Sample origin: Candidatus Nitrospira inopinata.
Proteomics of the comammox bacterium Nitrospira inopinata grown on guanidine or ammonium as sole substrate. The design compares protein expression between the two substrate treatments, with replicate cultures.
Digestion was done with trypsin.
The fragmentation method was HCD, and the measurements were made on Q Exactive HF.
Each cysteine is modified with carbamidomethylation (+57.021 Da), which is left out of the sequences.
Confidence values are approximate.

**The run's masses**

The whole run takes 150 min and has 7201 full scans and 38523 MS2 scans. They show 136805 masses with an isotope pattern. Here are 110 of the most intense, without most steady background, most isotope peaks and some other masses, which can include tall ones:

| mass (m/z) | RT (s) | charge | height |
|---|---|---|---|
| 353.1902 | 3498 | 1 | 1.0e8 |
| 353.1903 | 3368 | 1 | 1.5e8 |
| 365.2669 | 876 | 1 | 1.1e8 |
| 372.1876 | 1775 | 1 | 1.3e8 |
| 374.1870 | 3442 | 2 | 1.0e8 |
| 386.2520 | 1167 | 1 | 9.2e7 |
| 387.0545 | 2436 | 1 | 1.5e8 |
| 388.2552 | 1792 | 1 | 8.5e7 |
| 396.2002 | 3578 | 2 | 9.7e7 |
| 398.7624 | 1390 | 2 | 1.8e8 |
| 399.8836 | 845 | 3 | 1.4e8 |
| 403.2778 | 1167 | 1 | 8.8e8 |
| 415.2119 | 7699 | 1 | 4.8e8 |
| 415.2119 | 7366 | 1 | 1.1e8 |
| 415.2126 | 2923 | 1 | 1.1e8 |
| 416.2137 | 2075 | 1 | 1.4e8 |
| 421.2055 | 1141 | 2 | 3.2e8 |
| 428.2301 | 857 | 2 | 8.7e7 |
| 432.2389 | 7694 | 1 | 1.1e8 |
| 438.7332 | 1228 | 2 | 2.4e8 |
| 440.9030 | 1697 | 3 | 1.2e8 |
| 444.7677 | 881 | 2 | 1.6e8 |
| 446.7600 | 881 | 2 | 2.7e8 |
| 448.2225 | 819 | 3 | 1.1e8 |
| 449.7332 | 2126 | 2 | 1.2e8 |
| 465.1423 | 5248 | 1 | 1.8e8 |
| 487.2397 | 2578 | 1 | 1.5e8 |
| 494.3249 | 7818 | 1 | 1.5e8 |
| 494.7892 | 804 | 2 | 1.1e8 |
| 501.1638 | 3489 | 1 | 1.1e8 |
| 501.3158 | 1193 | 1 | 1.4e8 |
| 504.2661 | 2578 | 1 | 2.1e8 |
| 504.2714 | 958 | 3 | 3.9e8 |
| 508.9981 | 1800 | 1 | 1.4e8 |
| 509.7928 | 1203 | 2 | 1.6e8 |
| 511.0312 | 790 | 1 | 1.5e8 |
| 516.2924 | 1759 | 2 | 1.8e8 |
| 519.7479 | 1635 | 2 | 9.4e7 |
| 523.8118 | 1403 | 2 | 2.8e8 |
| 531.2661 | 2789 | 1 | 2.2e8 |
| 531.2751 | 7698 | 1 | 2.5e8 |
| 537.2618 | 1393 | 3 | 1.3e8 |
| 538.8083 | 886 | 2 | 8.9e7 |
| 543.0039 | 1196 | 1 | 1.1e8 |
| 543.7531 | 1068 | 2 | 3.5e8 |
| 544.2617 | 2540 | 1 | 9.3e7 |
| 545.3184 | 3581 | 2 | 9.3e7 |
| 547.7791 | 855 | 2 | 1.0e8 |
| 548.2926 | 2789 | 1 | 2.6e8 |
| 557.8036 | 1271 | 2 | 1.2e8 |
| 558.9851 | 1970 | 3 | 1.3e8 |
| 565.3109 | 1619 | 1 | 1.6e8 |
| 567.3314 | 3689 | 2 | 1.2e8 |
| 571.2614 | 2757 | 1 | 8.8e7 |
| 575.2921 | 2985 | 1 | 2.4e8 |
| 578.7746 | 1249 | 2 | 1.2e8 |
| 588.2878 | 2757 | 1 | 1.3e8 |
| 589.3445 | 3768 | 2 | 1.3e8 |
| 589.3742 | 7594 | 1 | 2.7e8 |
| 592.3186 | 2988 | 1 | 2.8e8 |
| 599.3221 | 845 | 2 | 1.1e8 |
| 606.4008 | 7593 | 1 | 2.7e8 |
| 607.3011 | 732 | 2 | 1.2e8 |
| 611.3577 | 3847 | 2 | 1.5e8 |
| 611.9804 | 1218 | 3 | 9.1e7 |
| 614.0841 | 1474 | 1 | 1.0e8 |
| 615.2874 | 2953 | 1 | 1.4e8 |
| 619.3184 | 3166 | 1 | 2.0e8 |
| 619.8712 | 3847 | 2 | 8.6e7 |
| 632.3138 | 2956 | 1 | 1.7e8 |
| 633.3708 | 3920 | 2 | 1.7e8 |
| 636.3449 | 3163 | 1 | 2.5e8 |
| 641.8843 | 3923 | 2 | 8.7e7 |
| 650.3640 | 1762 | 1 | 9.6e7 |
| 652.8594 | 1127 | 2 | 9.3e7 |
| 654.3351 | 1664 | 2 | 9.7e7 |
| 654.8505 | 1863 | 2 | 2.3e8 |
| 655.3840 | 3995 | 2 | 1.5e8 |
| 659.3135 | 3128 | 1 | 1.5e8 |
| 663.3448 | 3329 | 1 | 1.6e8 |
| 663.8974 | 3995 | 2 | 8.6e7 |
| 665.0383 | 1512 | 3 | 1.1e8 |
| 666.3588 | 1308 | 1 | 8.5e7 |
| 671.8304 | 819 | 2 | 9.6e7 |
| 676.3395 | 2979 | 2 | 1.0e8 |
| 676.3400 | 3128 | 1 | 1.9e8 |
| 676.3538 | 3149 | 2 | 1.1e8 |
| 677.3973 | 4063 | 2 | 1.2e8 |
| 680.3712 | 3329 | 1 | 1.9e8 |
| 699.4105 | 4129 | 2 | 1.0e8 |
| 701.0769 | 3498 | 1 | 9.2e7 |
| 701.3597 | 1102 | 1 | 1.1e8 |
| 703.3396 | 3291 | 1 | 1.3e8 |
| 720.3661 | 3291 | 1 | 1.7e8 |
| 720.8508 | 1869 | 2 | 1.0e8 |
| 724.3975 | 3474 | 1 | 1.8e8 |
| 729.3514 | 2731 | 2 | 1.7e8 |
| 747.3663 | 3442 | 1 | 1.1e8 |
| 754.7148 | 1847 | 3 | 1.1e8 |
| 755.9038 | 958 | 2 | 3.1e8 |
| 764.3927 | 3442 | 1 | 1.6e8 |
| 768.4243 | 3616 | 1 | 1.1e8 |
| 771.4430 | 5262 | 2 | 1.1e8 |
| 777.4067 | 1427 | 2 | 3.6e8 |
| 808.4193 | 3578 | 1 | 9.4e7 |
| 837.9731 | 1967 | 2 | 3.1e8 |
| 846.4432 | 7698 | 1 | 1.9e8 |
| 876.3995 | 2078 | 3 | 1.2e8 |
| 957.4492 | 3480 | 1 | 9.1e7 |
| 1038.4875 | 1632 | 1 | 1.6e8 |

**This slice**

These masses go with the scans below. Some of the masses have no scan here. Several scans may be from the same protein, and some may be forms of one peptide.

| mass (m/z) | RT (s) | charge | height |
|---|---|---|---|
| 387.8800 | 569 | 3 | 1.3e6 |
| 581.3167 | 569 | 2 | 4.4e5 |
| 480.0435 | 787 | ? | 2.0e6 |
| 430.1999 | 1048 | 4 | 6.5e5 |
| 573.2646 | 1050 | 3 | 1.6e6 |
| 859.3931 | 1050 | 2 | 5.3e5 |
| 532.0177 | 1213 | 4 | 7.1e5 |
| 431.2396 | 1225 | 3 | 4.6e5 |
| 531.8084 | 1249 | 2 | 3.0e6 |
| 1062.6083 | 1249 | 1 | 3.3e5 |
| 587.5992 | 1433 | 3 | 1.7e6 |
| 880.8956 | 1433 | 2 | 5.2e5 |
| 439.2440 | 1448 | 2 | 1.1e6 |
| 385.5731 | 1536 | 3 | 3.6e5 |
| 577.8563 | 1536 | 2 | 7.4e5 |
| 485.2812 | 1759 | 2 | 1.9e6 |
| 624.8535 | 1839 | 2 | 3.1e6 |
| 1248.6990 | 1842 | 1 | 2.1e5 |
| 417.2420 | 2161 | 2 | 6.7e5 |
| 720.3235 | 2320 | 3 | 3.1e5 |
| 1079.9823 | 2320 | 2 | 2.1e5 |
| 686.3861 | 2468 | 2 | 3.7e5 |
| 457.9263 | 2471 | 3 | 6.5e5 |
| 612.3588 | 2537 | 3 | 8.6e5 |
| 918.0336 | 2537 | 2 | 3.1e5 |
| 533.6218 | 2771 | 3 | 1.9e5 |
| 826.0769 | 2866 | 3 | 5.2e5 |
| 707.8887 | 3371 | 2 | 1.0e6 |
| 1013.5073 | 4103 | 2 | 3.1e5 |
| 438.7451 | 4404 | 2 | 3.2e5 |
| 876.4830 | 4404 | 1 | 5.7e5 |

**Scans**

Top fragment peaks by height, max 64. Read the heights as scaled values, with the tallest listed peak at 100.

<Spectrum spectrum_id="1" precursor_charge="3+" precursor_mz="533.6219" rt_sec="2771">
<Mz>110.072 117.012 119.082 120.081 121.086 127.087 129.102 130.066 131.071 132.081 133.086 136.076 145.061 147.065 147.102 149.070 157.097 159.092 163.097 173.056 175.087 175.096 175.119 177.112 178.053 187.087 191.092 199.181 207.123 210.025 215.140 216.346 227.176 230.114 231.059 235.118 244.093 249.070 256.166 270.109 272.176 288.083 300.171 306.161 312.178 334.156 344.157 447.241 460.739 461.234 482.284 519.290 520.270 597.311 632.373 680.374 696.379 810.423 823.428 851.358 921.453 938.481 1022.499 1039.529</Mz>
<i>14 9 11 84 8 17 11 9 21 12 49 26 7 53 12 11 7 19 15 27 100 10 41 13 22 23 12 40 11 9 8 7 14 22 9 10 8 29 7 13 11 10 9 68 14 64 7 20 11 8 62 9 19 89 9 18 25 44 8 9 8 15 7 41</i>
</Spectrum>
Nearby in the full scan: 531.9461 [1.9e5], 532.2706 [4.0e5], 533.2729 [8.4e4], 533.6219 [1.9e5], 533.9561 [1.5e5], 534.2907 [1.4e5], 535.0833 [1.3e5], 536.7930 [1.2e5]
Best match: FWLITQNVDGLHR 99%
Source protein: NAD-dependent protein deacylase (cobB, A0A0S4KWD1, Candidatus Nitrospira)
Identified fragments:
- Imm-H, 110.07
- Imm-F, 120.08
- Imm-F iso1, 121.09
- int DG-CO, 145.06
- Imm-W, 159.09
- int DG, 173.06
- y1, 175.12
- int LI-CO, 199.18
- int IT, 215.14
- int LI, 227.18
- int TQ, 230.11
- int WL-CO, 272.18
- int WL, 300.17
- a2, 306.16
- y2, 312.18
- b2, 334.16
- int TQN, 344.16
- b3, 447.24
- y8-H2O++, 460.74
- y8-NH3++, 461.23
- y4, 482.28
- y9++, 520.27
- y5, 597.31
- y6, 696.38
- y7, 810.42
- y8-NH3, 921.45
- y8, 938.48
- y9-NH3, 1022.50
- y9, 1039.53

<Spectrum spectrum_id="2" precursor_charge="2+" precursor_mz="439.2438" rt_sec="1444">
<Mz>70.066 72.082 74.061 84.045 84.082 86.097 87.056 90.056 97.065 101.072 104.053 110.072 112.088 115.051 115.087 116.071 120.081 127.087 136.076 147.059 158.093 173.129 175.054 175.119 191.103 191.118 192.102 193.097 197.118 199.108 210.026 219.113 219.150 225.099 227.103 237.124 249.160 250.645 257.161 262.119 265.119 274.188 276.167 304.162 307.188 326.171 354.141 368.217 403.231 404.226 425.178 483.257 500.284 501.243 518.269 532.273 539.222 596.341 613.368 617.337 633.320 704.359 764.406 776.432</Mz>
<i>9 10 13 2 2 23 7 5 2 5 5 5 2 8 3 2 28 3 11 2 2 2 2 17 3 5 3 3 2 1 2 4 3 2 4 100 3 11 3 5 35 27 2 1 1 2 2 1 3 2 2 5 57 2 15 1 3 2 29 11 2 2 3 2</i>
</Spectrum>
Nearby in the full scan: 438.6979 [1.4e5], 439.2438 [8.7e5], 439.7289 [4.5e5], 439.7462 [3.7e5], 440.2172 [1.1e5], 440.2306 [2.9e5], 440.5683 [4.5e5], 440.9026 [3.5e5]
Best match: TYLPEVR 99%
Source protein: Probable phosphoketolase (NITINOP_0707, A0A0S4KVN5, Candidatus Nitrospira)
Identified fragments:
- Imm-P, 70.07
- Imm-V, 72.08
- a1, 74.06
- Imm-E-H2O, 84.05
- Imm-L/I, 86.10
- Imm-R-NH3, 112.09
- Imm-Y, 136.08
- y1-NH3, 158.09
- y1, 175.12
- int PE-CO, 199.11
- int PE, 227.10
- a2, 237.12
- y4++, 250.65
- y2-NH3, 257.16
- b2, 265.12
- y2, 274.19
- y5++, 307.19
- int PEV, 326.17
- y3, 403.23
- y4-NH3, 483.26
- y4, 500.28
- y5-NH3, 596.34
- y5, 613.37
- y6, 776.43

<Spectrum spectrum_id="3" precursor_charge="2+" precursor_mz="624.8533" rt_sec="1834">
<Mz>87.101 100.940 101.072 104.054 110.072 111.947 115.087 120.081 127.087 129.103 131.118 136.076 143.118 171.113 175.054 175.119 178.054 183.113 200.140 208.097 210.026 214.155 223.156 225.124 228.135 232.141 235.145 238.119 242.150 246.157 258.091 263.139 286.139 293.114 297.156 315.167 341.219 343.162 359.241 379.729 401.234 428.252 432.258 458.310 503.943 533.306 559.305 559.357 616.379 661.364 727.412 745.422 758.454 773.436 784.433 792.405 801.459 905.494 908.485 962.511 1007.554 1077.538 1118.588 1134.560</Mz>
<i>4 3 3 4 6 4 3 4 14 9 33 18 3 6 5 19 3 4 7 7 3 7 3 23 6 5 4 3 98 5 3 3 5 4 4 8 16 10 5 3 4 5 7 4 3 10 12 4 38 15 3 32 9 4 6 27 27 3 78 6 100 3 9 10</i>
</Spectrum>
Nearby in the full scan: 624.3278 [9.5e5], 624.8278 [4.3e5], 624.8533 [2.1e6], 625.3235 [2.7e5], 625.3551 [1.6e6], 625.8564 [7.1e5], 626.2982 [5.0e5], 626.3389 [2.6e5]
Best match: IQVYEGTVIAR 99%
Source protein: Large ribosomal subunit protein bL19 (rplS, A0A0S4KV06, Candidatus Nitrospira)
Identified fragments:
- Imm-Q, 101.07
- Imm-Y, 136.08
- y1, 175.12
- int QV-CO, 200.14
- a2, 214.16
- b2-NH3, 225.12
- int QV, 228.14
- int VY-CO, 235.15
- b2, 242.15
- y2, 246.16
- int VY, 263.14
- int YE, 293.11
- b3, 341.22
- y3, 359.24
- y4, 458.31
- y10-H2O++, 559.31
- y5, 559.36
- y6, 616.38
- y7-H2O, 727.41
- y7, 745.42
- y8, 908.49
- y9, 1007.55
- y10-NH3, 1118.59

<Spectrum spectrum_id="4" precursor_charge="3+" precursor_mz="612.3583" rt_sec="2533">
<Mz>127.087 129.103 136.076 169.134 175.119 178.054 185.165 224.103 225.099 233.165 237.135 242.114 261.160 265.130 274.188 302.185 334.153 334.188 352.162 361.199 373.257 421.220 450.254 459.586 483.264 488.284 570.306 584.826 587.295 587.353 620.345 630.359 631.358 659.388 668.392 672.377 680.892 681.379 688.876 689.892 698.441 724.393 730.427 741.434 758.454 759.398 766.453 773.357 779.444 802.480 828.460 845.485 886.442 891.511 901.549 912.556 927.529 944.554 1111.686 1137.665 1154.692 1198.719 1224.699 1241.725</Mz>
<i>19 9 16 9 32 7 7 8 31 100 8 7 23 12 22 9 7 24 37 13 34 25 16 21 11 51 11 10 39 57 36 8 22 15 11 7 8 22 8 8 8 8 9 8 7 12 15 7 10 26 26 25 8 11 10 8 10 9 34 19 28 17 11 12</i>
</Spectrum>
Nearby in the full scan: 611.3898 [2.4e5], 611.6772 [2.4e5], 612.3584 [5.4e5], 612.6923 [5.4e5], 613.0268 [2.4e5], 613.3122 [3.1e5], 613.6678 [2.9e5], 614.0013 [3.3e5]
Best match: IFPVHSPIVSK(+43.01)VDVVR 90%
Source protein: Large ribosomal subunit protein bL19 (rplS, A0A0S4KV06, Candidatus Nitrospira)
Identified fragments:
- y1, 175.12
- int HS, 225.10
- a2, 233.17
- int VH, 237.14
- b2, 261.16
- y2, 274.19
- int PVH, 334.19
- y3, 373.26
- int PVHS, 421.22
- y4, 488.28
- y5, 587.35
- int PVHSPI, 631.36
- y12-H2O++, 680.89
- b6, 681.38
- y12++, 689.89
- y13-H2O++, 730.43
- y6-NH3, 741.43
- y6, 758.45
- y14-NH3++, 779.44
- y7-NH3, 828.46
- y7, 845.49
- b8, 891.51
- y8-NH3, 927.53
- y8, 944.55
- y10-NH3, 1137.67
- y10, 1154.69
- y11-NH3, 1224.70
- y11, 1241.73

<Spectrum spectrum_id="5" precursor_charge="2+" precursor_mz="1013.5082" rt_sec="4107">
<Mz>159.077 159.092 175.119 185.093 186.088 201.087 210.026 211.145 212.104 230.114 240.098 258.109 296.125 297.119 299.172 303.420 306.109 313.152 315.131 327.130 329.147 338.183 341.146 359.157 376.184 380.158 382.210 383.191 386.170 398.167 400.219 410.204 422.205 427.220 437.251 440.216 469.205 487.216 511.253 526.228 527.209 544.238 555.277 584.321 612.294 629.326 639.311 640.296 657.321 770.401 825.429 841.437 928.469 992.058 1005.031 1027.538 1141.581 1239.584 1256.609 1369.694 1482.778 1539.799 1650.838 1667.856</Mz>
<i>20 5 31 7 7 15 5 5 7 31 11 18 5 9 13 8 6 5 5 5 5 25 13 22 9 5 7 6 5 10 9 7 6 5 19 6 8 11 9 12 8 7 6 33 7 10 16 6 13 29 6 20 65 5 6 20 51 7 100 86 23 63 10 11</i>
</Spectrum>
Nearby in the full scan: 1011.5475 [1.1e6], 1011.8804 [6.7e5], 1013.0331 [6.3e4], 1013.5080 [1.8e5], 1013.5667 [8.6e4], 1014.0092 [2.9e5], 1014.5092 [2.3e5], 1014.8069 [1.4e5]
Best match: TGAEQGLIDNVSAWFVYR 99%
Source protein: Nucleotidyltransferase (NITINOP_1036, A0A0S4KUJ7, Candidatus Nitrospira)
Identified fragments:
- b2, 159.08
- Imm-W, 159.09
- y1, 175.12
- int QG, 186.09
- int AE, 201.09
- b3-H2O, 212.10
- b3, 230.11
- int EQ-H2O, 240.10
- int EQ, 258.11
- int EQG-H2O, 297.12
- int QGL, 299.17
- int EQG, 315.13
- int AEQ, 329.15
- y2, 338.18
- b4-H2O, 341.15
- b4, 359.16
- int GAEQ, 386.17
- y3, 437.25
- b5-H2O, 469.21
- b5, 487.22
- b6-H2O, 526.23
- b6-NH3, 527.21
- b6, 544.24
- y4, 584.32
- a7, 629.33
- b7-H2O, 639.31
- b7-NH3, 640.30
- b7, 657.32
- b8, 770.40
- y14-H2O++, 825.43
- y6, 841.44
- y7, 928.47
- y8, 1027.54
- y9, 1141.58
- b13-NH3, 1239.58
- b13, 1256.61
- y11, 1369.69
- y12, 1482.78
- y13, 1539.80
- y14-NH3, 1650.84
- y14, 1667.86

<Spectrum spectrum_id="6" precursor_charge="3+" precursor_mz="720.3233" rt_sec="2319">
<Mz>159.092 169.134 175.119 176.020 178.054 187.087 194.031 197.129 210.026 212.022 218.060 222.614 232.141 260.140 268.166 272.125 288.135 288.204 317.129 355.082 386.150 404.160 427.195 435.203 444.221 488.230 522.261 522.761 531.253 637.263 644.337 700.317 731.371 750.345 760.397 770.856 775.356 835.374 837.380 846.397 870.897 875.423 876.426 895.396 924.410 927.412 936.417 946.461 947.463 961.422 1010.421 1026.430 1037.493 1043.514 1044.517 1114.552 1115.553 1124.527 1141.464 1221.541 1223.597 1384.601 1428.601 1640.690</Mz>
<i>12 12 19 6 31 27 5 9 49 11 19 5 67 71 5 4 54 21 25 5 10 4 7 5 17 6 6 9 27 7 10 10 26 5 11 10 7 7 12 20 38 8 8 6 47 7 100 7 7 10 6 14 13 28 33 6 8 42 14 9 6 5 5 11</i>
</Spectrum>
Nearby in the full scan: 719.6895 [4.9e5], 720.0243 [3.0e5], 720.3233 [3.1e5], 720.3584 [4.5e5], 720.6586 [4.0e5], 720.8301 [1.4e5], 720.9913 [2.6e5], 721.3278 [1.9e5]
Best match: TWMAERYPYDDSLSPDGR 99%
Source protein: Probable phosphoketolase (NITINOP_0707, A0A0S4KVN5, Candidatus Nitrospira)
Identified fragments:
- Imm-W, 159.09
- y1, 175.12
- y4++, 222.61
- y2, 232.14
- a2, 260.14
- b2, 288.14
- y4-NH3, 427.20
- y4, 444.22
- int MAER, 488.23
- y5, 531.25
- y6, 644.34
- y7, 731.37
- y13++, 770.86
- b6, 775.36
- y14++, 835.37
- y8, 846.40
- y15++, 870.90
- y16-H2O++, 927.41
- y16++, 936.42
- y9, 961.42
- y11, 1221.54
- y12, 1384.60
- b11, 1428.60

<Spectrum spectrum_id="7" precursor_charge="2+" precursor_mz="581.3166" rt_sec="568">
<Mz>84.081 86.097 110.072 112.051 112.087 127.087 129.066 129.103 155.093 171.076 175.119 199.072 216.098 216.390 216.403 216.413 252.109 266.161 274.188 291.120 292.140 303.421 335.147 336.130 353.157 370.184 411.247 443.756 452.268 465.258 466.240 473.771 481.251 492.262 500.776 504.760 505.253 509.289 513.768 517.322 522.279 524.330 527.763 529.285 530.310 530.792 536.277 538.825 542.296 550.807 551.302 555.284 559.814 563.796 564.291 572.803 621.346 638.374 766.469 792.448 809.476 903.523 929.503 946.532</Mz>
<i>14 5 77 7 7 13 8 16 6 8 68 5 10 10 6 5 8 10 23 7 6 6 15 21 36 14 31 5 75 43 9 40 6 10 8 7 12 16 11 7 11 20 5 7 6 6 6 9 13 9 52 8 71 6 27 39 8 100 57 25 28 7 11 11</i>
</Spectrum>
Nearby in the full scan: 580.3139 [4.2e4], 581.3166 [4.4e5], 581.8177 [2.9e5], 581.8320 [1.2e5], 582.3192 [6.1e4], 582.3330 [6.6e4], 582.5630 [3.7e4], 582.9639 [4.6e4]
Best match: TNHK(+43.01)NLHVR 90%
Source protein: Probable phosphoketolase (NITINOP_0707, A0A0S4KVN5, Candidatus Nitrospira)
Identified fragments:
- Imm-L/I, 86.10
- Imm-H, 110.07
- Imm-R-NH3, 112.09
- y1, 175.12
- b2-NH3, 199.07
- b2, 216.10
- int NH, 252.11
- y2, 274.19
- b3-H2O, 335.15
- b3-NH3, 336.13
- b3, 353.16
- y3, 411.25
- y7-NH3++, 465.26
- y7++, 473.77
- y8-NH3++, 522.28
- y4, 524.33
- y8++, 530.79
- prec-NH3++, 572.80
- y5-NH3, 621.35
- y5, 638.37
- y6-NH3, 792.45
- y6, 809.48
- y7-NH3, 929.50
- y7, 946.53

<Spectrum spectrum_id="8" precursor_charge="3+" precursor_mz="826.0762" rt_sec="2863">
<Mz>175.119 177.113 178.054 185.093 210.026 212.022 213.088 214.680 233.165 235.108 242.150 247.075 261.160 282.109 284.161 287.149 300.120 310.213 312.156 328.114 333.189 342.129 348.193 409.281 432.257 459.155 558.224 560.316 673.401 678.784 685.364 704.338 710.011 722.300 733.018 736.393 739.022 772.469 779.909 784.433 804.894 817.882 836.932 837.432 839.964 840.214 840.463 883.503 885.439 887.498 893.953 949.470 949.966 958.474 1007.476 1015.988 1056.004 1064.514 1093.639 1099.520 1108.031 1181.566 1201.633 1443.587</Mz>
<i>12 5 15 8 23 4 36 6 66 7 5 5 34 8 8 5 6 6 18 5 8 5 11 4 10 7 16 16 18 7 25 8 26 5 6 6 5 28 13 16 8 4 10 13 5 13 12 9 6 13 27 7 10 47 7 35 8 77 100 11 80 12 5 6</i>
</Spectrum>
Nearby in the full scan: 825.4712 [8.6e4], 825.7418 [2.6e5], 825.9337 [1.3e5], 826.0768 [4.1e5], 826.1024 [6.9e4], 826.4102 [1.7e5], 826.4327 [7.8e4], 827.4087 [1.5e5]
Best match: LFSPDENNSNRWQDVLQVTGR with an M+1 precursor 99%
Source protein: Probable phosphoketolase (NITINOP_0707, A0A0S4KVN5, Candidatus Nitrospira)
Identified fragments:
- y1, 175.12
- int SP, 185.09
- int PD, 213.09
- a2, 233.17
- int FS, 235.11
- int LQ, 242.15
- b2, 261.16
- int SPD-H2O, 282.11
- int SPD, 300.12
- y3, 333.19
- int PDE, 342.13
- b3, 348.19
- y4, 432.26
- y5, 560.32
- y6, 673.40
- y18+++, 710.01
- y12++, 736.39
- y19+++, 739.02
- y7, 772.47
- y13++, 779.91
- y14++, 836.93
- y14++ iso1, 837.43
- y15-NH3++, 885.44
- y8, 887.50
- y15++, 893.95
- y16-H2O++, 949.47
- y16-NH3++, 949.97
- y16++, 958.47
- y17-NH3++, 1007.48
- y17++, 1015.99
- y18-NH3++, 1056.00
- y18++, 1064.51
- y19-NH3++, 1099.52
- y19++, 1108.03
- y20++, 1181.57
- y10, 1201.63

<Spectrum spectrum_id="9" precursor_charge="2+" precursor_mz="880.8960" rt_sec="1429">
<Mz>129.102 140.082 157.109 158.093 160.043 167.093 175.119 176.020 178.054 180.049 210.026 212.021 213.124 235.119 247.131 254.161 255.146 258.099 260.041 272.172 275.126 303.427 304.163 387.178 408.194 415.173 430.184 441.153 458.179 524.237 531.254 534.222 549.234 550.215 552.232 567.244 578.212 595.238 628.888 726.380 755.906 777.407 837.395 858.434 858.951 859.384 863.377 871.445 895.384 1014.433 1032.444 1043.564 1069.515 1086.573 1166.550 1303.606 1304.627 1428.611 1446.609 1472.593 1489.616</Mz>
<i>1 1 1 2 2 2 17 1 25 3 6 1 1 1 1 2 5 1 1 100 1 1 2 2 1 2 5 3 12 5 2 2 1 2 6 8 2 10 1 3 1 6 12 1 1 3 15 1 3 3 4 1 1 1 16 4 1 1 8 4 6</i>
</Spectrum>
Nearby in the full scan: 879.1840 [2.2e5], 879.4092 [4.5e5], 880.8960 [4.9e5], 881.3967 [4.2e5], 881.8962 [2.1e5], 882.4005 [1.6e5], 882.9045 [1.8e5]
Best match: (+43.01)-GYGHHPYFVEGSDPR 35% / anything else 65%
Source protein: Probable phosphoketolase (NITINOP_0707, A0A0S4KVN5, Candidatus Nitrospira), if the peptide is right
Identified fragments:
- y1-H2O, 157.11
- y1-NH3, 158.09
- y1, 175.12
- int HP, 235.12
- int HH-CO, 247.13
- y2-H2O, 254.16
- y2-NH3, 255.15
- y2, 272.17
- int HH, 275.13
- int PYF, 408.19
- a4, 430.18
- b4, 458.18
- y5, 531.25
- a5, 567.24
- b5, 595.24
- y10, 1166.55
- y11, 1303.61
- b13, 1489.62

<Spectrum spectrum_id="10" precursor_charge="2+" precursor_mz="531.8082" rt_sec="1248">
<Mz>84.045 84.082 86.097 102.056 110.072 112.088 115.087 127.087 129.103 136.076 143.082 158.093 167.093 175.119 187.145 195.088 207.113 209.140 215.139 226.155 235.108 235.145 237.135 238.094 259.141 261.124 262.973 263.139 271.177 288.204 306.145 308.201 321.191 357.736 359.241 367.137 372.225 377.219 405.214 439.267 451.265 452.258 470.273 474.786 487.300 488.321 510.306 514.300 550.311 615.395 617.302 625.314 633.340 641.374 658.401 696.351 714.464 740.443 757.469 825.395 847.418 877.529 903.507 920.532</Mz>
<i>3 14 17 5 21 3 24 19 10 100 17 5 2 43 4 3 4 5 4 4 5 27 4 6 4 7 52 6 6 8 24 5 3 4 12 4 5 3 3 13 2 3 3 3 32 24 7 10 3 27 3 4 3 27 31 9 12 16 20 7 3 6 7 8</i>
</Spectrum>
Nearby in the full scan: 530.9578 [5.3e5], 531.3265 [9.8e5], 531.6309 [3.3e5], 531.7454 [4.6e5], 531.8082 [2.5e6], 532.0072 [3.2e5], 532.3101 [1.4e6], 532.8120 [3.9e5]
Best match: AAYVK(+43.01)QALR 85% / anything else 15%
Source protein: Probable phosphoketolase (NITINOP_0707, A0A0S4KVN5, Candidatus Nitrospira)
Identified fragments:
- Imm-Q-NH3, 84.05
- Imm-L/I, 86.10
- Imm-R-NH3, 112.09
- a2, 115.09
- Imm-Y, 136.08
- b2, 143.08
- y1-NH3, 158.09
- y1, 175.12
- int AY-CO, 207.11
- int AY, 235.11
- int YV-CO, 235.15
- int YV, 263.14
- y2-NH3, 271.18
- y2, 288.20
- b3, 306.15
- y5-NH3++, 321.19
- y3, 359.24
- a4, 377.22
- b4, 405.21
- y7-NH3++, 452.26
- y4-NH3, 470.27
- y4, 487.30
- y5-NH3, 641.37
- y5, 658.40
- y6-NH3, 740.44
- y6, 757.47
- y7-NH3, 903.51
- y7, 920.53

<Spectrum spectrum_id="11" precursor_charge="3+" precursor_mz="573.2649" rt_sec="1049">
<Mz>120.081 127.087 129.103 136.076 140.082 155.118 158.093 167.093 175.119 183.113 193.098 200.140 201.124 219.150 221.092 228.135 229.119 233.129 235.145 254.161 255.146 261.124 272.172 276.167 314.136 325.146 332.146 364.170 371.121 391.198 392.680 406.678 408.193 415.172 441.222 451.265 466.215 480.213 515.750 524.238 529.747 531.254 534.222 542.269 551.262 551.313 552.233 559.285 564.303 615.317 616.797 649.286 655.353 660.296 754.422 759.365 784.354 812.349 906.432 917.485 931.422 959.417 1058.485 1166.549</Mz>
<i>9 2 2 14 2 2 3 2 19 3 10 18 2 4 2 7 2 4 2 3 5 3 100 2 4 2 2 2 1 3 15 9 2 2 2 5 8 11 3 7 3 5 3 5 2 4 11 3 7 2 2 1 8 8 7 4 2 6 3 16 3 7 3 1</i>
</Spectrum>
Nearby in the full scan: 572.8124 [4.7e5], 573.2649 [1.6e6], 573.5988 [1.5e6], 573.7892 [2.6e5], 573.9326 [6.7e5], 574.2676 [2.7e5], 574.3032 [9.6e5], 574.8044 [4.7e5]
Best match: GYGHHPYFVEGSDPR 99%
Source protein: Probable phosphoketolase (NITINOP_0707, A0A0S4KVN5, Candidatus Nitrospira)
Identified fragments:
- Imm-F, 120.08
- Imm-Y, 136.08
- y1-NH3, 158.09
- y1, 175.12
- a2, 193.10
- int VE-CO, 201.12
- b2, 221.09
- int VE, 229.12
- int PY-CO, 233.13
- y2-H2O, 254.16
- y2-NH3, 255.15
- int PY, 261.12
- y2, 272.17
- b6++, 325.15
- int GHH, 332.15
- b7++, 406.68
- int PYF, 408.19
- b4, 415.17
- b8++, 480.21
- a5, 524.24
- b9++, 529.75
- y5, 531.25
- b5-H2O, 534.22
- b5, 552.23
- b6, 649.29
- y6, 660.30
- y7, 759.37
- a7, 784.35
- b7, 812.35
- y8, 906.43
- a8, 931.42
- b8, 959.42
- b9, 1058.49
- y10, 1166.55

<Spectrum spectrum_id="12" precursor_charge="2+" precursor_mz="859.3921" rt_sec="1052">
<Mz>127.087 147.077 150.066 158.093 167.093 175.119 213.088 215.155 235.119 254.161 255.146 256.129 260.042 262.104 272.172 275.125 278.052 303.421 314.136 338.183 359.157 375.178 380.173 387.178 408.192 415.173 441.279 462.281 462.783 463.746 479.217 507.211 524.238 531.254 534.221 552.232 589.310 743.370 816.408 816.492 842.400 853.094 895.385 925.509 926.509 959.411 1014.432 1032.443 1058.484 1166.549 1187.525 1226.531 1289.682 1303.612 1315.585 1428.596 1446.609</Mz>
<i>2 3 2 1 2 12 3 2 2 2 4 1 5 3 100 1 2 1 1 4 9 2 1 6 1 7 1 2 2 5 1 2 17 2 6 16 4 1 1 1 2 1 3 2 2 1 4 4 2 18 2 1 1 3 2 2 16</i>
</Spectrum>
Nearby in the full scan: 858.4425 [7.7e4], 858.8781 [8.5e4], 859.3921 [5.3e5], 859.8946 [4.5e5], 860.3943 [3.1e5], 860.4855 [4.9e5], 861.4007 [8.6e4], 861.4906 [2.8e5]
Same neutral mass as scan 11, at another charge and at about the same time. Recurring here: that scan's b4, b5, b8, b9, y1, y2, y5 and y10.
Best match: GYGHHPYFVEGSDPR 99%
Source protein: Probable phosphoketolase (NITINOP_0707, A0A0S4KVN5, Candidatus Nitrospira)
Identified fragments:
- y1-NH3, 158.09
- y1, 175.12
- int DP, 213.09
- int HP, 235.12
- y2-H2O, 254.16
- y2-NH3, 255.15
- y2, 272.17
- int HH, 275.13
- a4, 387.18
- int PYF, 408.19
- b4, 415.17
- a5, 524.24
- y5, 531.25
- b5-H2O, 534.22
- b5, 552.23
- b8, 959.41
- b9, 1058.48
- y10, 1166.55
- b10, 1187.53
- b11-H2O, 1226.53
- y11, 1303.61
- b13-H2O, 1428.60
- b13, 1446.61

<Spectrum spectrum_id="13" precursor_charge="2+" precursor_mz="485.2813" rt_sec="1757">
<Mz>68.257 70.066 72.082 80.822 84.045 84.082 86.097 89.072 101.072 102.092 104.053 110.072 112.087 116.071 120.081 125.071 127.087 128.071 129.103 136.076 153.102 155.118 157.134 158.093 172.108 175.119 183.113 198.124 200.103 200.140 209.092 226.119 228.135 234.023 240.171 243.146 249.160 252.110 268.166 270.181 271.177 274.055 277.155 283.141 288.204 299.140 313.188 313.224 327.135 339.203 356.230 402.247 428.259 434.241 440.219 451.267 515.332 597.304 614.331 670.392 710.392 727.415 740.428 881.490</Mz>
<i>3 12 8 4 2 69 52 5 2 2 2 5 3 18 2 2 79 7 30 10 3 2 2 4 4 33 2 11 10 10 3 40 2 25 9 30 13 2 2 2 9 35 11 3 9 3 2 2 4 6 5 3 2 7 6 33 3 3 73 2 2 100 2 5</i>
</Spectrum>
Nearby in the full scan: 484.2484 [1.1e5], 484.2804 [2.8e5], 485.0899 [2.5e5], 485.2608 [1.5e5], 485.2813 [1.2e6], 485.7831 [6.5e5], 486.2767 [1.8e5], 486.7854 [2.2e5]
Best match: (+43.01)-AKLYYLR 45% / AK(+43.01)LYYLR 40%
The doubt is over which residue is modified.
Source protein: Large ribosomal subunit protein bL19 (rplS, A0A0S4KV06, Candidatus Nitrospira)
Identified fragments for the leading candidate:
- Imm-K-NH3, 84.08
- Imm-L/I, 86.10
- Imm-R-NH3, 112.09
- Imm-Y, 136.08
- y1-NH3, 158.09
- y1, 175.12
- b2-NH3, 226.12
- b2, 243.15
- int LY-CO, 249.16
- y2-NH3, 271.18
- int LY, 277.16
- y2, 288.20
- int YY-CO, 299.14
- int YY, 327.14
- b3-NH3, 339.20
- b3, 356.23
- y6++, 428.26
- y3-NH3, 434.24
- int LYY, 440.22
- y3, 451.27
- y4-NH3, 597.30
- y4, 614.33
- y5-NH3, 710.39
- y5, 727.42

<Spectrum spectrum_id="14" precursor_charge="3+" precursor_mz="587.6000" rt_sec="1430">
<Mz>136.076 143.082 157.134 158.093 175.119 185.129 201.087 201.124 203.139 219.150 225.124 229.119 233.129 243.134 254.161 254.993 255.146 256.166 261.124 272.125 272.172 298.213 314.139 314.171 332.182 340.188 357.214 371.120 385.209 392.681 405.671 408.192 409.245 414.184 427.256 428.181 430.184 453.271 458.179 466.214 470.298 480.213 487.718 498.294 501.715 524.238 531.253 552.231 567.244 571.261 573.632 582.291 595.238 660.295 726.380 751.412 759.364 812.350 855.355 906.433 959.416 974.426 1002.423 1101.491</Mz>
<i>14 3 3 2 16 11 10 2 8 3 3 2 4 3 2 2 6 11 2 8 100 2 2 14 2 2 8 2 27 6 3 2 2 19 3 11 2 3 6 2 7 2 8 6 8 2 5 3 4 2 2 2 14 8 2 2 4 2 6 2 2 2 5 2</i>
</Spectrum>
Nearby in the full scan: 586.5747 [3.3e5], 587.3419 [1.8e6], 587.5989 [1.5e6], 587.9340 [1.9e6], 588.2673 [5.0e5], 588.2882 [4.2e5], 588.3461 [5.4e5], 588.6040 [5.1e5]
Compared with scan 11, the neutral mass is about 43.01 Da heavier. The peaks in common include that scan's y1, y2, y5, y6, y7 and y8. Moved by the same mass, divided by the ion's charge: that scan's b4 to 458.18, b5 to 595.24, b7 to 855.36, b7++ to 428.18, b8 to 1002.42.
Best match: (+43.01)-GYGHHPYFVEGSDPR 85% / anything else 15%
Source protein: Probable phosphoketolase (NITINOP_0707, A0A0S4KVN5, Candidatus Nitrospira)
Identified fragments:
- Imm-Y, 136.08
- y1-NH3, 158.09
- y1, 175.12
- int VE-CO, 201.12
- int VE, 229.12
- int PY-CO, 233.13
- y2-H2O, 254.16
- y2-NH3, 255.15
- int PY, 261.12
- y2, 272.17
- int PYF, 408.19
- b7++, 428.18
- a4, 430.18
- b4, 458.18
- b8++, 501.72
- y5, 531.25
- a5, 567.24
- b5, 595.24
- y6, 660.30
- y7, 759.36
- b7, 855.36
- y8, 906.43
- a8, 974.43
- b8, 1002.42
- b9, 1101.49

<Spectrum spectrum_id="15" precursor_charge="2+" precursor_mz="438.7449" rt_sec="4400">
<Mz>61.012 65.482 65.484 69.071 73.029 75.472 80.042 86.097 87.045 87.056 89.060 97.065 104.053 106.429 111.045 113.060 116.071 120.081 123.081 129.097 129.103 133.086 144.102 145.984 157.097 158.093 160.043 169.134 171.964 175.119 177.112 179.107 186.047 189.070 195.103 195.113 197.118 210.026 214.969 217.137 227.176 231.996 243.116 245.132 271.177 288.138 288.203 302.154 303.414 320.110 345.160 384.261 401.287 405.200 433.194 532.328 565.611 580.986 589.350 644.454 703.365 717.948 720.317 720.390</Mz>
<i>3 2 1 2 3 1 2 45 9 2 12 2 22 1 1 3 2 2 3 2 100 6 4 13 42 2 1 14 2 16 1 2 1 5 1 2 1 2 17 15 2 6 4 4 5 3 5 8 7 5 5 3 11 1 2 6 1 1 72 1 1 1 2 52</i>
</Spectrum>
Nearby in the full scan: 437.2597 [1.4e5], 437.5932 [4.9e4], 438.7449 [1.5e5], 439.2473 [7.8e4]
Best match: (+43.01)-IMGMLLR 90%
Source protein: Probable phosphoketolase (NITINOP_0707, A0A0S4KVN5, Candidatus Nitrospira)
Identified fragments:
- Imm-L/I, 86.10
- Imm-M, 104.05
- a1, 129.10
- b1, 157.10
- y1-NH3, 158.09
- y1, 175.12
- int MG, 189.07
- int ML-CO, 217.14
- int LL, 227.18
- int ML, 245.13
- y2-NH3, 271.18
- b2, 288.14
- y2, 288.20
- int GML, 302.15
- int MGM, 320.11
- b3, 345.16
- y3-NH3, 384.26
- y3, 401.29
- int MGML, 433.19
- y4, 532.33
- y5, 589.35
- y6-NH3, 703.37
- y6, 720.39

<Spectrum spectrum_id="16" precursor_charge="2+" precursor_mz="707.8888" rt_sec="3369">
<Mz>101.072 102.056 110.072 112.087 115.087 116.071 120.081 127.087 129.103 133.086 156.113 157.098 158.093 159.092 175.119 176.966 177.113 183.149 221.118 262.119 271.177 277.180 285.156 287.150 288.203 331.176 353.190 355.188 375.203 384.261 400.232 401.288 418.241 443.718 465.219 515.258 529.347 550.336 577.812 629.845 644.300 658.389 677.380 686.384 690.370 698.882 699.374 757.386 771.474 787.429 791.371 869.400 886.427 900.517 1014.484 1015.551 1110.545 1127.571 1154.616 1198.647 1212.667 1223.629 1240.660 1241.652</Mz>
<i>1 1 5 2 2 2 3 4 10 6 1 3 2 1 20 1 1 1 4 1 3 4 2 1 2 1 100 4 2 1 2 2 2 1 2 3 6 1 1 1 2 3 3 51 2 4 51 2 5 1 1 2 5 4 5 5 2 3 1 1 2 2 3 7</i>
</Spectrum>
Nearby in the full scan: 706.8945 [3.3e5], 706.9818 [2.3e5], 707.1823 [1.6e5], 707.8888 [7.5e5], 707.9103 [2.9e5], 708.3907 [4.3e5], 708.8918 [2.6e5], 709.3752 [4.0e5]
Best match: (+43.01)-ISRDELEQLLR 85% / anything else 15%
Source protein: Probable phosphoketolase (NITINOP_0707, A0A0S4KVN5, Candidatus Nitrospira)
Identified fragments:
- Imm-Q, 101.07
- Imm-E, 102.06
- Imm-R-NH3, 112.09
- a1, 129.10
- b1, 157.10
- y1-NH3, 158.09
- y1, 175.12
- y2-NH3, 271.18
- y2, 288.20
- y3-NH3, 384.26
- b3, 400.23
- y3, 401.29
- b7++, 443.72
- b4, 515.26
- y4, 529.35
- y9-NH3++, 577.81
- y10++, 629.85
- b5, 644.30
- y5, 658.39
- prec-H2O++, 698.88
- prec-NH3++, 699.37
- b6, 757.39
- y6, 771.47
- b7-NH3, 869.40
- b7, 886.43
- y7, 900.52
- b8, 1014.48
- y8, 1015.55
- b9-NH3, 1110.55
- b9, 1127.57
- y9-NH3, 1154.62
- a10, 1212.67
- b10-NH3, 1223.63
- b10, 1240.66
- y10-NH3, 1241.65

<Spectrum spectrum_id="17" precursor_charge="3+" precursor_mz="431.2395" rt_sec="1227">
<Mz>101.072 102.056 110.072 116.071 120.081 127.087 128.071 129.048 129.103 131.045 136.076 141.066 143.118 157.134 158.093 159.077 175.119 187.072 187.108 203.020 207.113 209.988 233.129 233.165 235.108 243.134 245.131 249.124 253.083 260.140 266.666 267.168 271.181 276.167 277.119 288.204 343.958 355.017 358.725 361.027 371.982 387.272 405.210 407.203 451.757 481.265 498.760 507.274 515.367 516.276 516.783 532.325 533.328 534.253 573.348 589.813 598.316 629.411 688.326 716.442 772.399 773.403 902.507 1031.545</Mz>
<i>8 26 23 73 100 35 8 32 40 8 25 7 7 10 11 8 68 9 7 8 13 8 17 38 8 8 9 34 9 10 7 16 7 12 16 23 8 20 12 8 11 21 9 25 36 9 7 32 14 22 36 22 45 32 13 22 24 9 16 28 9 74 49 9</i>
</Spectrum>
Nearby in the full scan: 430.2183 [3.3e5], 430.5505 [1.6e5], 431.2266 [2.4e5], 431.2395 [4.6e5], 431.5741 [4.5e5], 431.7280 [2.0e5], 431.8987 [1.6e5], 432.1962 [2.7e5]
Best match: IFEGESNKVLR 99%
Source protein: Uncharacterized protein (NITINOP_3378, A0A0S4KYA0, Candidatus Nitrospira)
Identified fragments:
- Imm-E, 102.06
- Imm-F, 120.08
- y1-NH3, 158.09
- y1, 175.12
- a2, 233.17
- y2, 288.20
- y6++, 358.73
- y3, 387.27
- y8++, 451.76
- y9-H2O++, 507.27
- y4, 515.37
- y9++, 516.28
- y10++, 589.81
- y5, 629.41
- y6, 716.44
- y8, 902.51
- y9, 1031.55

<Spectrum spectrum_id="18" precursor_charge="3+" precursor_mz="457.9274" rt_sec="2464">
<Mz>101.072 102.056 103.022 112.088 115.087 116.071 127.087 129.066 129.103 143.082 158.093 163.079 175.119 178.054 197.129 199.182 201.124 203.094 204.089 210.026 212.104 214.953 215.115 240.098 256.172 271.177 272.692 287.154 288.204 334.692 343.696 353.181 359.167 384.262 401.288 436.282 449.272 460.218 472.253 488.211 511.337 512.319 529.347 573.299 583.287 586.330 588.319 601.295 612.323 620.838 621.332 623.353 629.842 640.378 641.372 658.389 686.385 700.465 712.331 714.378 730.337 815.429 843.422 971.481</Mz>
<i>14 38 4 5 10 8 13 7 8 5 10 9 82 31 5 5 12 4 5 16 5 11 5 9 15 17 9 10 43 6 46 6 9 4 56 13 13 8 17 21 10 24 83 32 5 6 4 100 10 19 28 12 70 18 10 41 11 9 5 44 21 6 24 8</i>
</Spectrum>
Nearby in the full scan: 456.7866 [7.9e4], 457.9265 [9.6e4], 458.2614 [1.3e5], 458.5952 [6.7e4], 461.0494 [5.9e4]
Relative to scan 16, this peptide measures about 43.00 Da lighter. Recurring here: that scan's y1, y2, y3, y4, y5 and y10++. Moved by the same mass: scan 16's b4 to 472.25, b5 to 601.30, b6 to 714.38, b7 to 843.42, b8 to 971.48.
Best match: ISRDELEQLLR 99%
Source protein: Probable phosphoketolase (NITINOP_0707, A0A0S4KVN5, Candidatus Nitrospira)
Identified fragments:
- Imm-Q, 101.07
- Imm-E, 102.06
- Imm-R-NH3, 112.09
- y1-NH3, 158.09
- y1, 175.12
- b2, 201.12
- y2-NH3, 271.18
- y2, 288.20
- int SRD, 359.17
- y3-NH3, 384.26
- y3, 401.29
- b4, 472.25
- int SRDE, 488.21
- y4-H2O, 511.34
- y4-NH3, 512.32
- y4, 529.35
- a5, 573.30
- b5-H2O, 583.29
- y9++, 586.33
- b5, 601.30
- y10-H2O++, 620.84
- y10-NH3++, 621.33
- y10++, 629.84
- y5-H2O, 640.38
- y5, 658.39
- prec++, 686.39
- b6, 714.38
- a7, 815.43
- b7, 843.42
- b8, 971.48

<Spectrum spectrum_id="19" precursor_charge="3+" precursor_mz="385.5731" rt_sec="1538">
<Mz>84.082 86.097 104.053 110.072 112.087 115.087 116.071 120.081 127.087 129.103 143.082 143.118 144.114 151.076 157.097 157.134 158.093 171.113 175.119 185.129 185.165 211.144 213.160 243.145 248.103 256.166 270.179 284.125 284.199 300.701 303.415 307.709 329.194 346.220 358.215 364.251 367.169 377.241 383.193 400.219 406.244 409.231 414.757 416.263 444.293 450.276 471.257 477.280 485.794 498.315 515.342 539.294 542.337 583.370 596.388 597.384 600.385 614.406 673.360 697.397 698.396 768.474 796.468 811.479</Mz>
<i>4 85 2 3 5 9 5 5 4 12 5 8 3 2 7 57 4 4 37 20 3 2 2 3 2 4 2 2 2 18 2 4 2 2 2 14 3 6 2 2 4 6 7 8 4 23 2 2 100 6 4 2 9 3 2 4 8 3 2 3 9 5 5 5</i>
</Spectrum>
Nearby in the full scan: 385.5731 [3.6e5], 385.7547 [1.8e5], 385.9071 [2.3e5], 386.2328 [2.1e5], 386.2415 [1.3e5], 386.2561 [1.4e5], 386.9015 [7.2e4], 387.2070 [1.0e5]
Best match: ALAALDRGLVR 99%
Source protein: Nucleotidyltransferase (NITINOP_1036, A0A0S4KUJ7, Candidatus Nitrospira)
Identified fragments:
- Imm-L/I, 86.10
- Imm-R-NH3, 112.09
- int AA-CO, 115.09
- int AA, 143.08
- int GL-CO, 143.12
- a2, 157.13
- y1-NH3, 158.09
- int GL, 171.11
- y1, 175.12
- b2, 185.13
- int LV-CO, 185.17
- int LV, 213.16
- b3, 256.17
- y5++, 300.70
- y6++, 358.22
- y7-NH3++, 406.24
- y7++, 414.76
- y4, 444.29
- y8++, 450.28
- y9-NH3++, 477.28
- y9++, 485.79
- y10++, 542.34
- y5-NH3, 583.37
- y6-NH3, 698.40
- y7-NH3, 811.48

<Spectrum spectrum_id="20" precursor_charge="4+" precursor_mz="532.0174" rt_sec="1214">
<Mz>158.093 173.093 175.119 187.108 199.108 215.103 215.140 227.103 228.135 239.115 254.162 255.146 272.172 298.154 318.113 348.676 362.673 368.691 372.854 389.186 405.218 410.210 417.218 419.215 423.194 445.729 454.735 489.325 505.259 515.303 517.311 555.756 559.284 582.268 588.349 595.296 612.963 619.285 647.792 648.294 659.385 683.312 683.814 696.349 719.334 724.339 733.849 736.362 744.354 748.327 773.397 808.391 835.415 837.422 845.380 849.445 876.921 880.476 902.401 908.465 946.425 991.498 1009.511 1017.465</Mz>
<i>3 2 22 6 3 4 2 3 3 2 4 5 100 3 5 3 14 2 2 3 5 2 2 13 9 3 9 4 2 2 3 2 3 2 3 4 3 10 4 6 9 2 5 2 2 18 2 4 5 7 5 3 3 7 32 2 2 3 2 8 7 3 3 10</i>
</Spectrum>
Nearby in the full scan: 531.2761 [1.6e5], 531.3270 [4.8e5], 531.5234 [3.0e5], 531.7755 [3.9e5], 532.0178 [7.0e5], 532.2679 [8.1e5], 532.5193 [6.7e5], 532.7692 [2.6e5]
Best match: THRAEELATPEAFERDPR 99%
Source protein: NAD-dependent protein deacylase (cobB, A0A0S4KWD1, Candidatus Nitrospira)
Identified fragments:
- y1-NH3, 158.09
- int AT, 173.09
- y1, 175.12
- int TP, 199.11
- int PE, 227.10
- b2, 239.12
- y2-H2O, 254.16
- y2-NH3, 255.15
- y2, 272.17
- b5++, 298.15
- b6++, 362.67
- y9+++, 372.85
- y6++, 410.21
- b7++, 419.22
- y7++, 445.73
- b8++, 454.74
- b9++, 505.26
- b5, 595.30
- a6, 696.35
- b6, 724.34
- b7, 837.42
- b8, 908.47
- b9-H2O, 991.50
- b9, 1009.51

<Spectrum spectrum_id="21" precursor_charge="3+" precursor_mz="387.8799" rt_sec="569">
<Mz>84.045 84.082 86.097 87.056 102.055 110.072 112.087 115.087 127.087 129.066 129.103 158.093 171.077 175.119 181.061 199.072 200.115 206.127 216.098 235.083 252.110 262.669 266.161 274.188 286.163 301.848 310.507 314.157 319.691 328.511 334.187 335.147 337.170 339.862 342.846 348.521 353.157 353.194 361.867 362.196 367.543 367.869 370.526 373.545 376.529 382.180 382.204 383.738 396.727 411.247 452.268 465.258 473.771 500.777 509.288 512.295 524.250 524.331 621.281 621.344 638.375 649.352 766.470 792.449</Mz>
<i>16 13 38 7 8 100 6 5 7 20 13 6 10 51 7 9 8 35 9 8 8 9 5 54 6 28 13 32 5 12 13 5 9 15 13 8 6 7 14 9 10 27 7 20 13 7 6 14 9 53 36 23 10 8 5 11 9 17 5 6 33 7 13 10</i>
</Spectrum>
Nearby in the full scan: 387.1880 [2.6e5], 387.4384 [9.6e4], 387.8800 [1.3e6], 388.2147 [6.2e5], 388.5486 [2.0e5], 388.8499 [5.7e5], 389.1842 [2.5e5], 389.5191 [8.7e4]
Same neutral mass as scan 7, in a different charge state and at about the same time. Shared peaks include that scan's b2, b3, y1, y2, y3, y4, y5 and y7++.
Best match: TNHK(+43.01)NLHVR 50% / (+43.01)-TNHKNLHVR 35% / anything else 15%
The doubt is over which residue is modified.
Source protein: Probable phosphoketolase (NITINOP_0707, A0A0S4KVN5, Candidatus Nitrospira)
Identified fragments for the leading candidate:
- Imm-L/I, 86.10
- Imm-N, 87.06
- Imm-H, 110.07
- Imm-R-NH3, 112.09
- y1-NH3, 158.09
- y1, 175.12
- b2-NH3, 199.07
- y3++, 206.13
- b2, 216.10
- int NH, 252.11
- y4++, 262.67
- y2, 274.19
- y5++, 319.69
- b3-H2O, 335.15
- b3, 353.16
- prec-NH3+++, 382.20
- y6-NH3++, 396.73
- y3, 411.25
- y7-NH3++, 465.26
- y7++, 473.77
- y4, 524.33
- b5-NH3, 621.28
- y5-NH3, 621.34
- y5, 638.38
- y6-NH3, 792.45

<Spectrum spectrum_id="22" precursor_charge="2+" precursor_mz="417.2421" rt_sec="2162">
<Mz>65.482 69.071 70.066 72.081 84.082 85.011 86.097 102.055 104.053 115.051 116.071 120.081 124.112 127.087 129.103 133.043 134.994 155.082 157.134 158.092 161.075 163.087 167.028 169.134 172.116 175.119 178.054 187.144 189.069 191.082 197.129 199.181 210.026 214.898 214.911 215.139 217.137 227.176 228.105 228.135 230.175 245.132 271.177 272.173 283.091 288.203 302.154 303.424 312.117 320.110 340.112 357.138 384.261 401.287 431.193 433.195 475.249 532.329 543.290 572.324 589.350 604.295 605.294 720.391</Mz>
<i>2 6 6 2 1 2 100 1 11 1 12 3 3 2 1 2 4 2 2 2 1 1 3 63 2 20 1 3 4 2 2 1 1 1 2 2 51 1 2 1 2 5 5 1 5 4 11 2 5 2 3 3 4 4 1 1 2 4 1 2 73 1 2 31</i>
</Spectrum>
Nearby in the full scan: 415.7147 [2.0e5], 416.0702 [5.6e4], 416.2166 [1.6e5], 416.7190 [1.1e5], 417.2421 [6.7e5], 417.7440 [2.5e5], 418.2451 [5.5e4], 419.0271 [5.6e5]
Relative to scan 15, the neutral mass is about 43.01 Da lighter. Shared peaks include that scan's y1, y2, y3, y4, y5 and y6. Moved by the same mass: scan 15's b2 to 245.13, b3 to 302.15.
Best match: IMGMLLR 99%
Source protein: Probable phosphoketolase (NITINOP_0707, A0A0S4KVN5, Candidatus Nitrospira)
Identified fragments:
- Imm-L/I, 86.10
- Imm-M, 104.05
- y1-NH3, 158.09
- int MG-CO, 161.08
- y1, 175.12
- int MG, 189.07
- int LL-CO, 199.18
- a2, 217.14
- int LL, 227.18
- b2, 245.13
- y2-NH3, 271.18
- y2, 288.20
- b3, 302.15
- int MGM, 320.11
- y3-NH3, 384.26
- y3, 401.29
- b4, 433.20
- y4, 532.33
- y5-NH3, 572.32
- y5, 589.35
- y6, 720.39

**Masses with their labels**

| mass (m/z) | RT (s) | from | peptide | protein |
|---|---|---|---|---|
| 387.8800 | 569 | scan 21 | TNHK(+43.01)NLHVR (site uncertain) | Probable phosphoketolase (A0A0S4KVN5) |
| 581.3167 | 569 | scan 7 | TNHK(+43.01)NLHVR | Probable phosphoketolase (A0A0S4KVN5) |
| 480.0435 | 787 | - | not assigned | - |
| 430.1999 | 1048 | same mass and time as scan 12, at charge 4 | GYGHHPYFVEGSDPR | Probable phosphoketolase (A0A0S4KVN5) |
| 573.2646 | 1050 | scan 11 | GYGHHPYFVEGSDPR | Probable phosphoketolase (A0A0S4KVN5) |
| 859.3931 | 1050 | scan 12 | GYGHHPYFVEGSDPR | Probable phosphoketolase (A0A0S4KVN5) |
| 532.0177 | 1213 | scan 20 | THRAEELATPEAFERDPR | cobB |
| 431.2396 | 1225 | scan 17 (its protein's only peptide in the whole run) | IFEGESNKVLR | Uncharacterized protein (A0A0S4KYA0) (rests on one peptide) |
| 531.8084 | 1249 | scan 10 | AAYVK(+43.01)QALR | Probable phosphoketolase (A0A0S4KVN5) |
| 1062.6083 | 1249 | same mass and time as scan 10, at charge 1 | AAYVK(+43.01)QALR | Probable phosphoketolase (A0A0S4KVN5) |
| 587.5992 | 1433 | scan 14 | (+43.01)-GYGHHPYFVEGSDPR | Probable phosphoketolase (A0A0S4KVN5) |
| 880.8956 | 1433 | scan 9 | (+43.01)-GYGHHPYFVEGSDPR (only a guess) | Probable phosphoketolase (A0A0S4KVN5), if the peptide is right |
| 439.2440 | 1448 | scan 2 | TYLPEVR | Probable phosphoketolase (A0A0S4KVN5) |
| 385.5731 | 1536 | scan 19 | ALAALDRGLVR | Nucleotidyltransferase (A0A0S4KUJ7) |
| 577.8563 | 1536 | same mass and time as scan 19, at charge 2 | ALAALDRGLVR | Nucleotidyltransferase (A0A0S4KUJ7) |
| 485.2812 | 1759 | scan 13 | (+43.01)-AKLYYLR (site uncertain) | rplS |
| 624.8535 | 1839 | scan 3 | IQVYEGTVIAR | rplS |
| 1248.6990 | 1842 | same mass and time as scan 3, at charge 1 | IQVYEGTVIAR | rplS |
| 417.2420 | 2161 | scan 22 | IMGMLLR | Probable phosphoketolase (A0A0S4KVN5) |
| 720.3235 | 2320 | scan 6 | TWMAERYPYDDSLSPDGR | Probable phosphoketolase (A0A0S4KVN5) |
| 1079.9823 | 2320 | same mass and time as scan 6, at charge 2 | TWMAERYPYDDSLSPDGR | Probable phosphoketolase (A0A0S4KVN5) |
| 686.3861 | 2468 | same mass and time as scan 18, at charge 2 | ISRDELEQLLR | Probable phosphoketolase (A0A0S4KVN5) |
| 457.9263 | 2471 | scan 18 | ISRDELEQLLR | Probable phosphoketolase (A0A0S4KVN5) |
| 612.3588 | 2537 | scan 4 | IFPVHSPIVSK(+43.01)VDVVR | rplS |
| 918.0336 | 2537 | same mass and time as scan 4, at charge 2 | IFPVHSPIVSK(+43.01)VDVVR | rplS |
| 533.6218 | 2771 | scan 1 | FWLITQNVDGLHR | cobB |
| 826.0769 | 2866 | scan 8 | LFSPDENNSNRWQDVLQVTGR with an M+1 precursor | Probable phosphoketolase (A0A0S4KVN5) |
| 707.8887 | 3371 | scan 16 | (+43.01)-ISRDELEQLLR | Probable phosphoketolase (A0A0S4KVN5) |
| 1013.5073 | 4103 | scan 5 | TGAEQGLIDNVSAWFVYR | Nucleotidyltransferase (A0A0S4KUJ7) |
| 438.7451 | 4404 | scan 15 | (+43.01)-IMGMLLR | Probable phosphoketolase (A0A0S4KVN5) |
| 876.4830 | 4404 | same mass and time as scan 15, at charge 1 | (+43.01)-IMGMLLR | Probable phosphoketolase (A0A0S4KVN5) |

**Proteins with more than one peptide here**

- Scans 1 and 20: 2 peptides of NAD-dependent protein deacylase (cobB, A0A0S4KWD1, Candidatus Nitrospira). These scans cover residues 48-65 and 100-112 of its 246 residues.
- Scans 2, 6, 7, 8, 10, 11, 12, 14, 15, 16, 18, 21 and 22: 8 peptides of Probable phosphoketolase (NITINOP_0707, A0A0S4KVN5, Candidatus Nitrospira). These scans cover residues 216-241, 395-401, 415-453, 640-646, 702-710 and 750-758 of its 796 residues. Scan 9 may belong here too.
- Scans 3, 4 and 13: 3 peptides of Large ribosomal subunit protein bL19 (rplS, A0A0S4KV06, Candidatus Nitrospira). These scans cover residues 39-49, 72-87 and 94-100 of its 138 residues.
- Scans 5 and 19: 2 peptides of Nucleotidyltransferase (NITINOP_1036, A0A0S4KUJ7, Candidatus Nitrospira). These scans cover residues 11-21 and 75-92 of its 136 residues.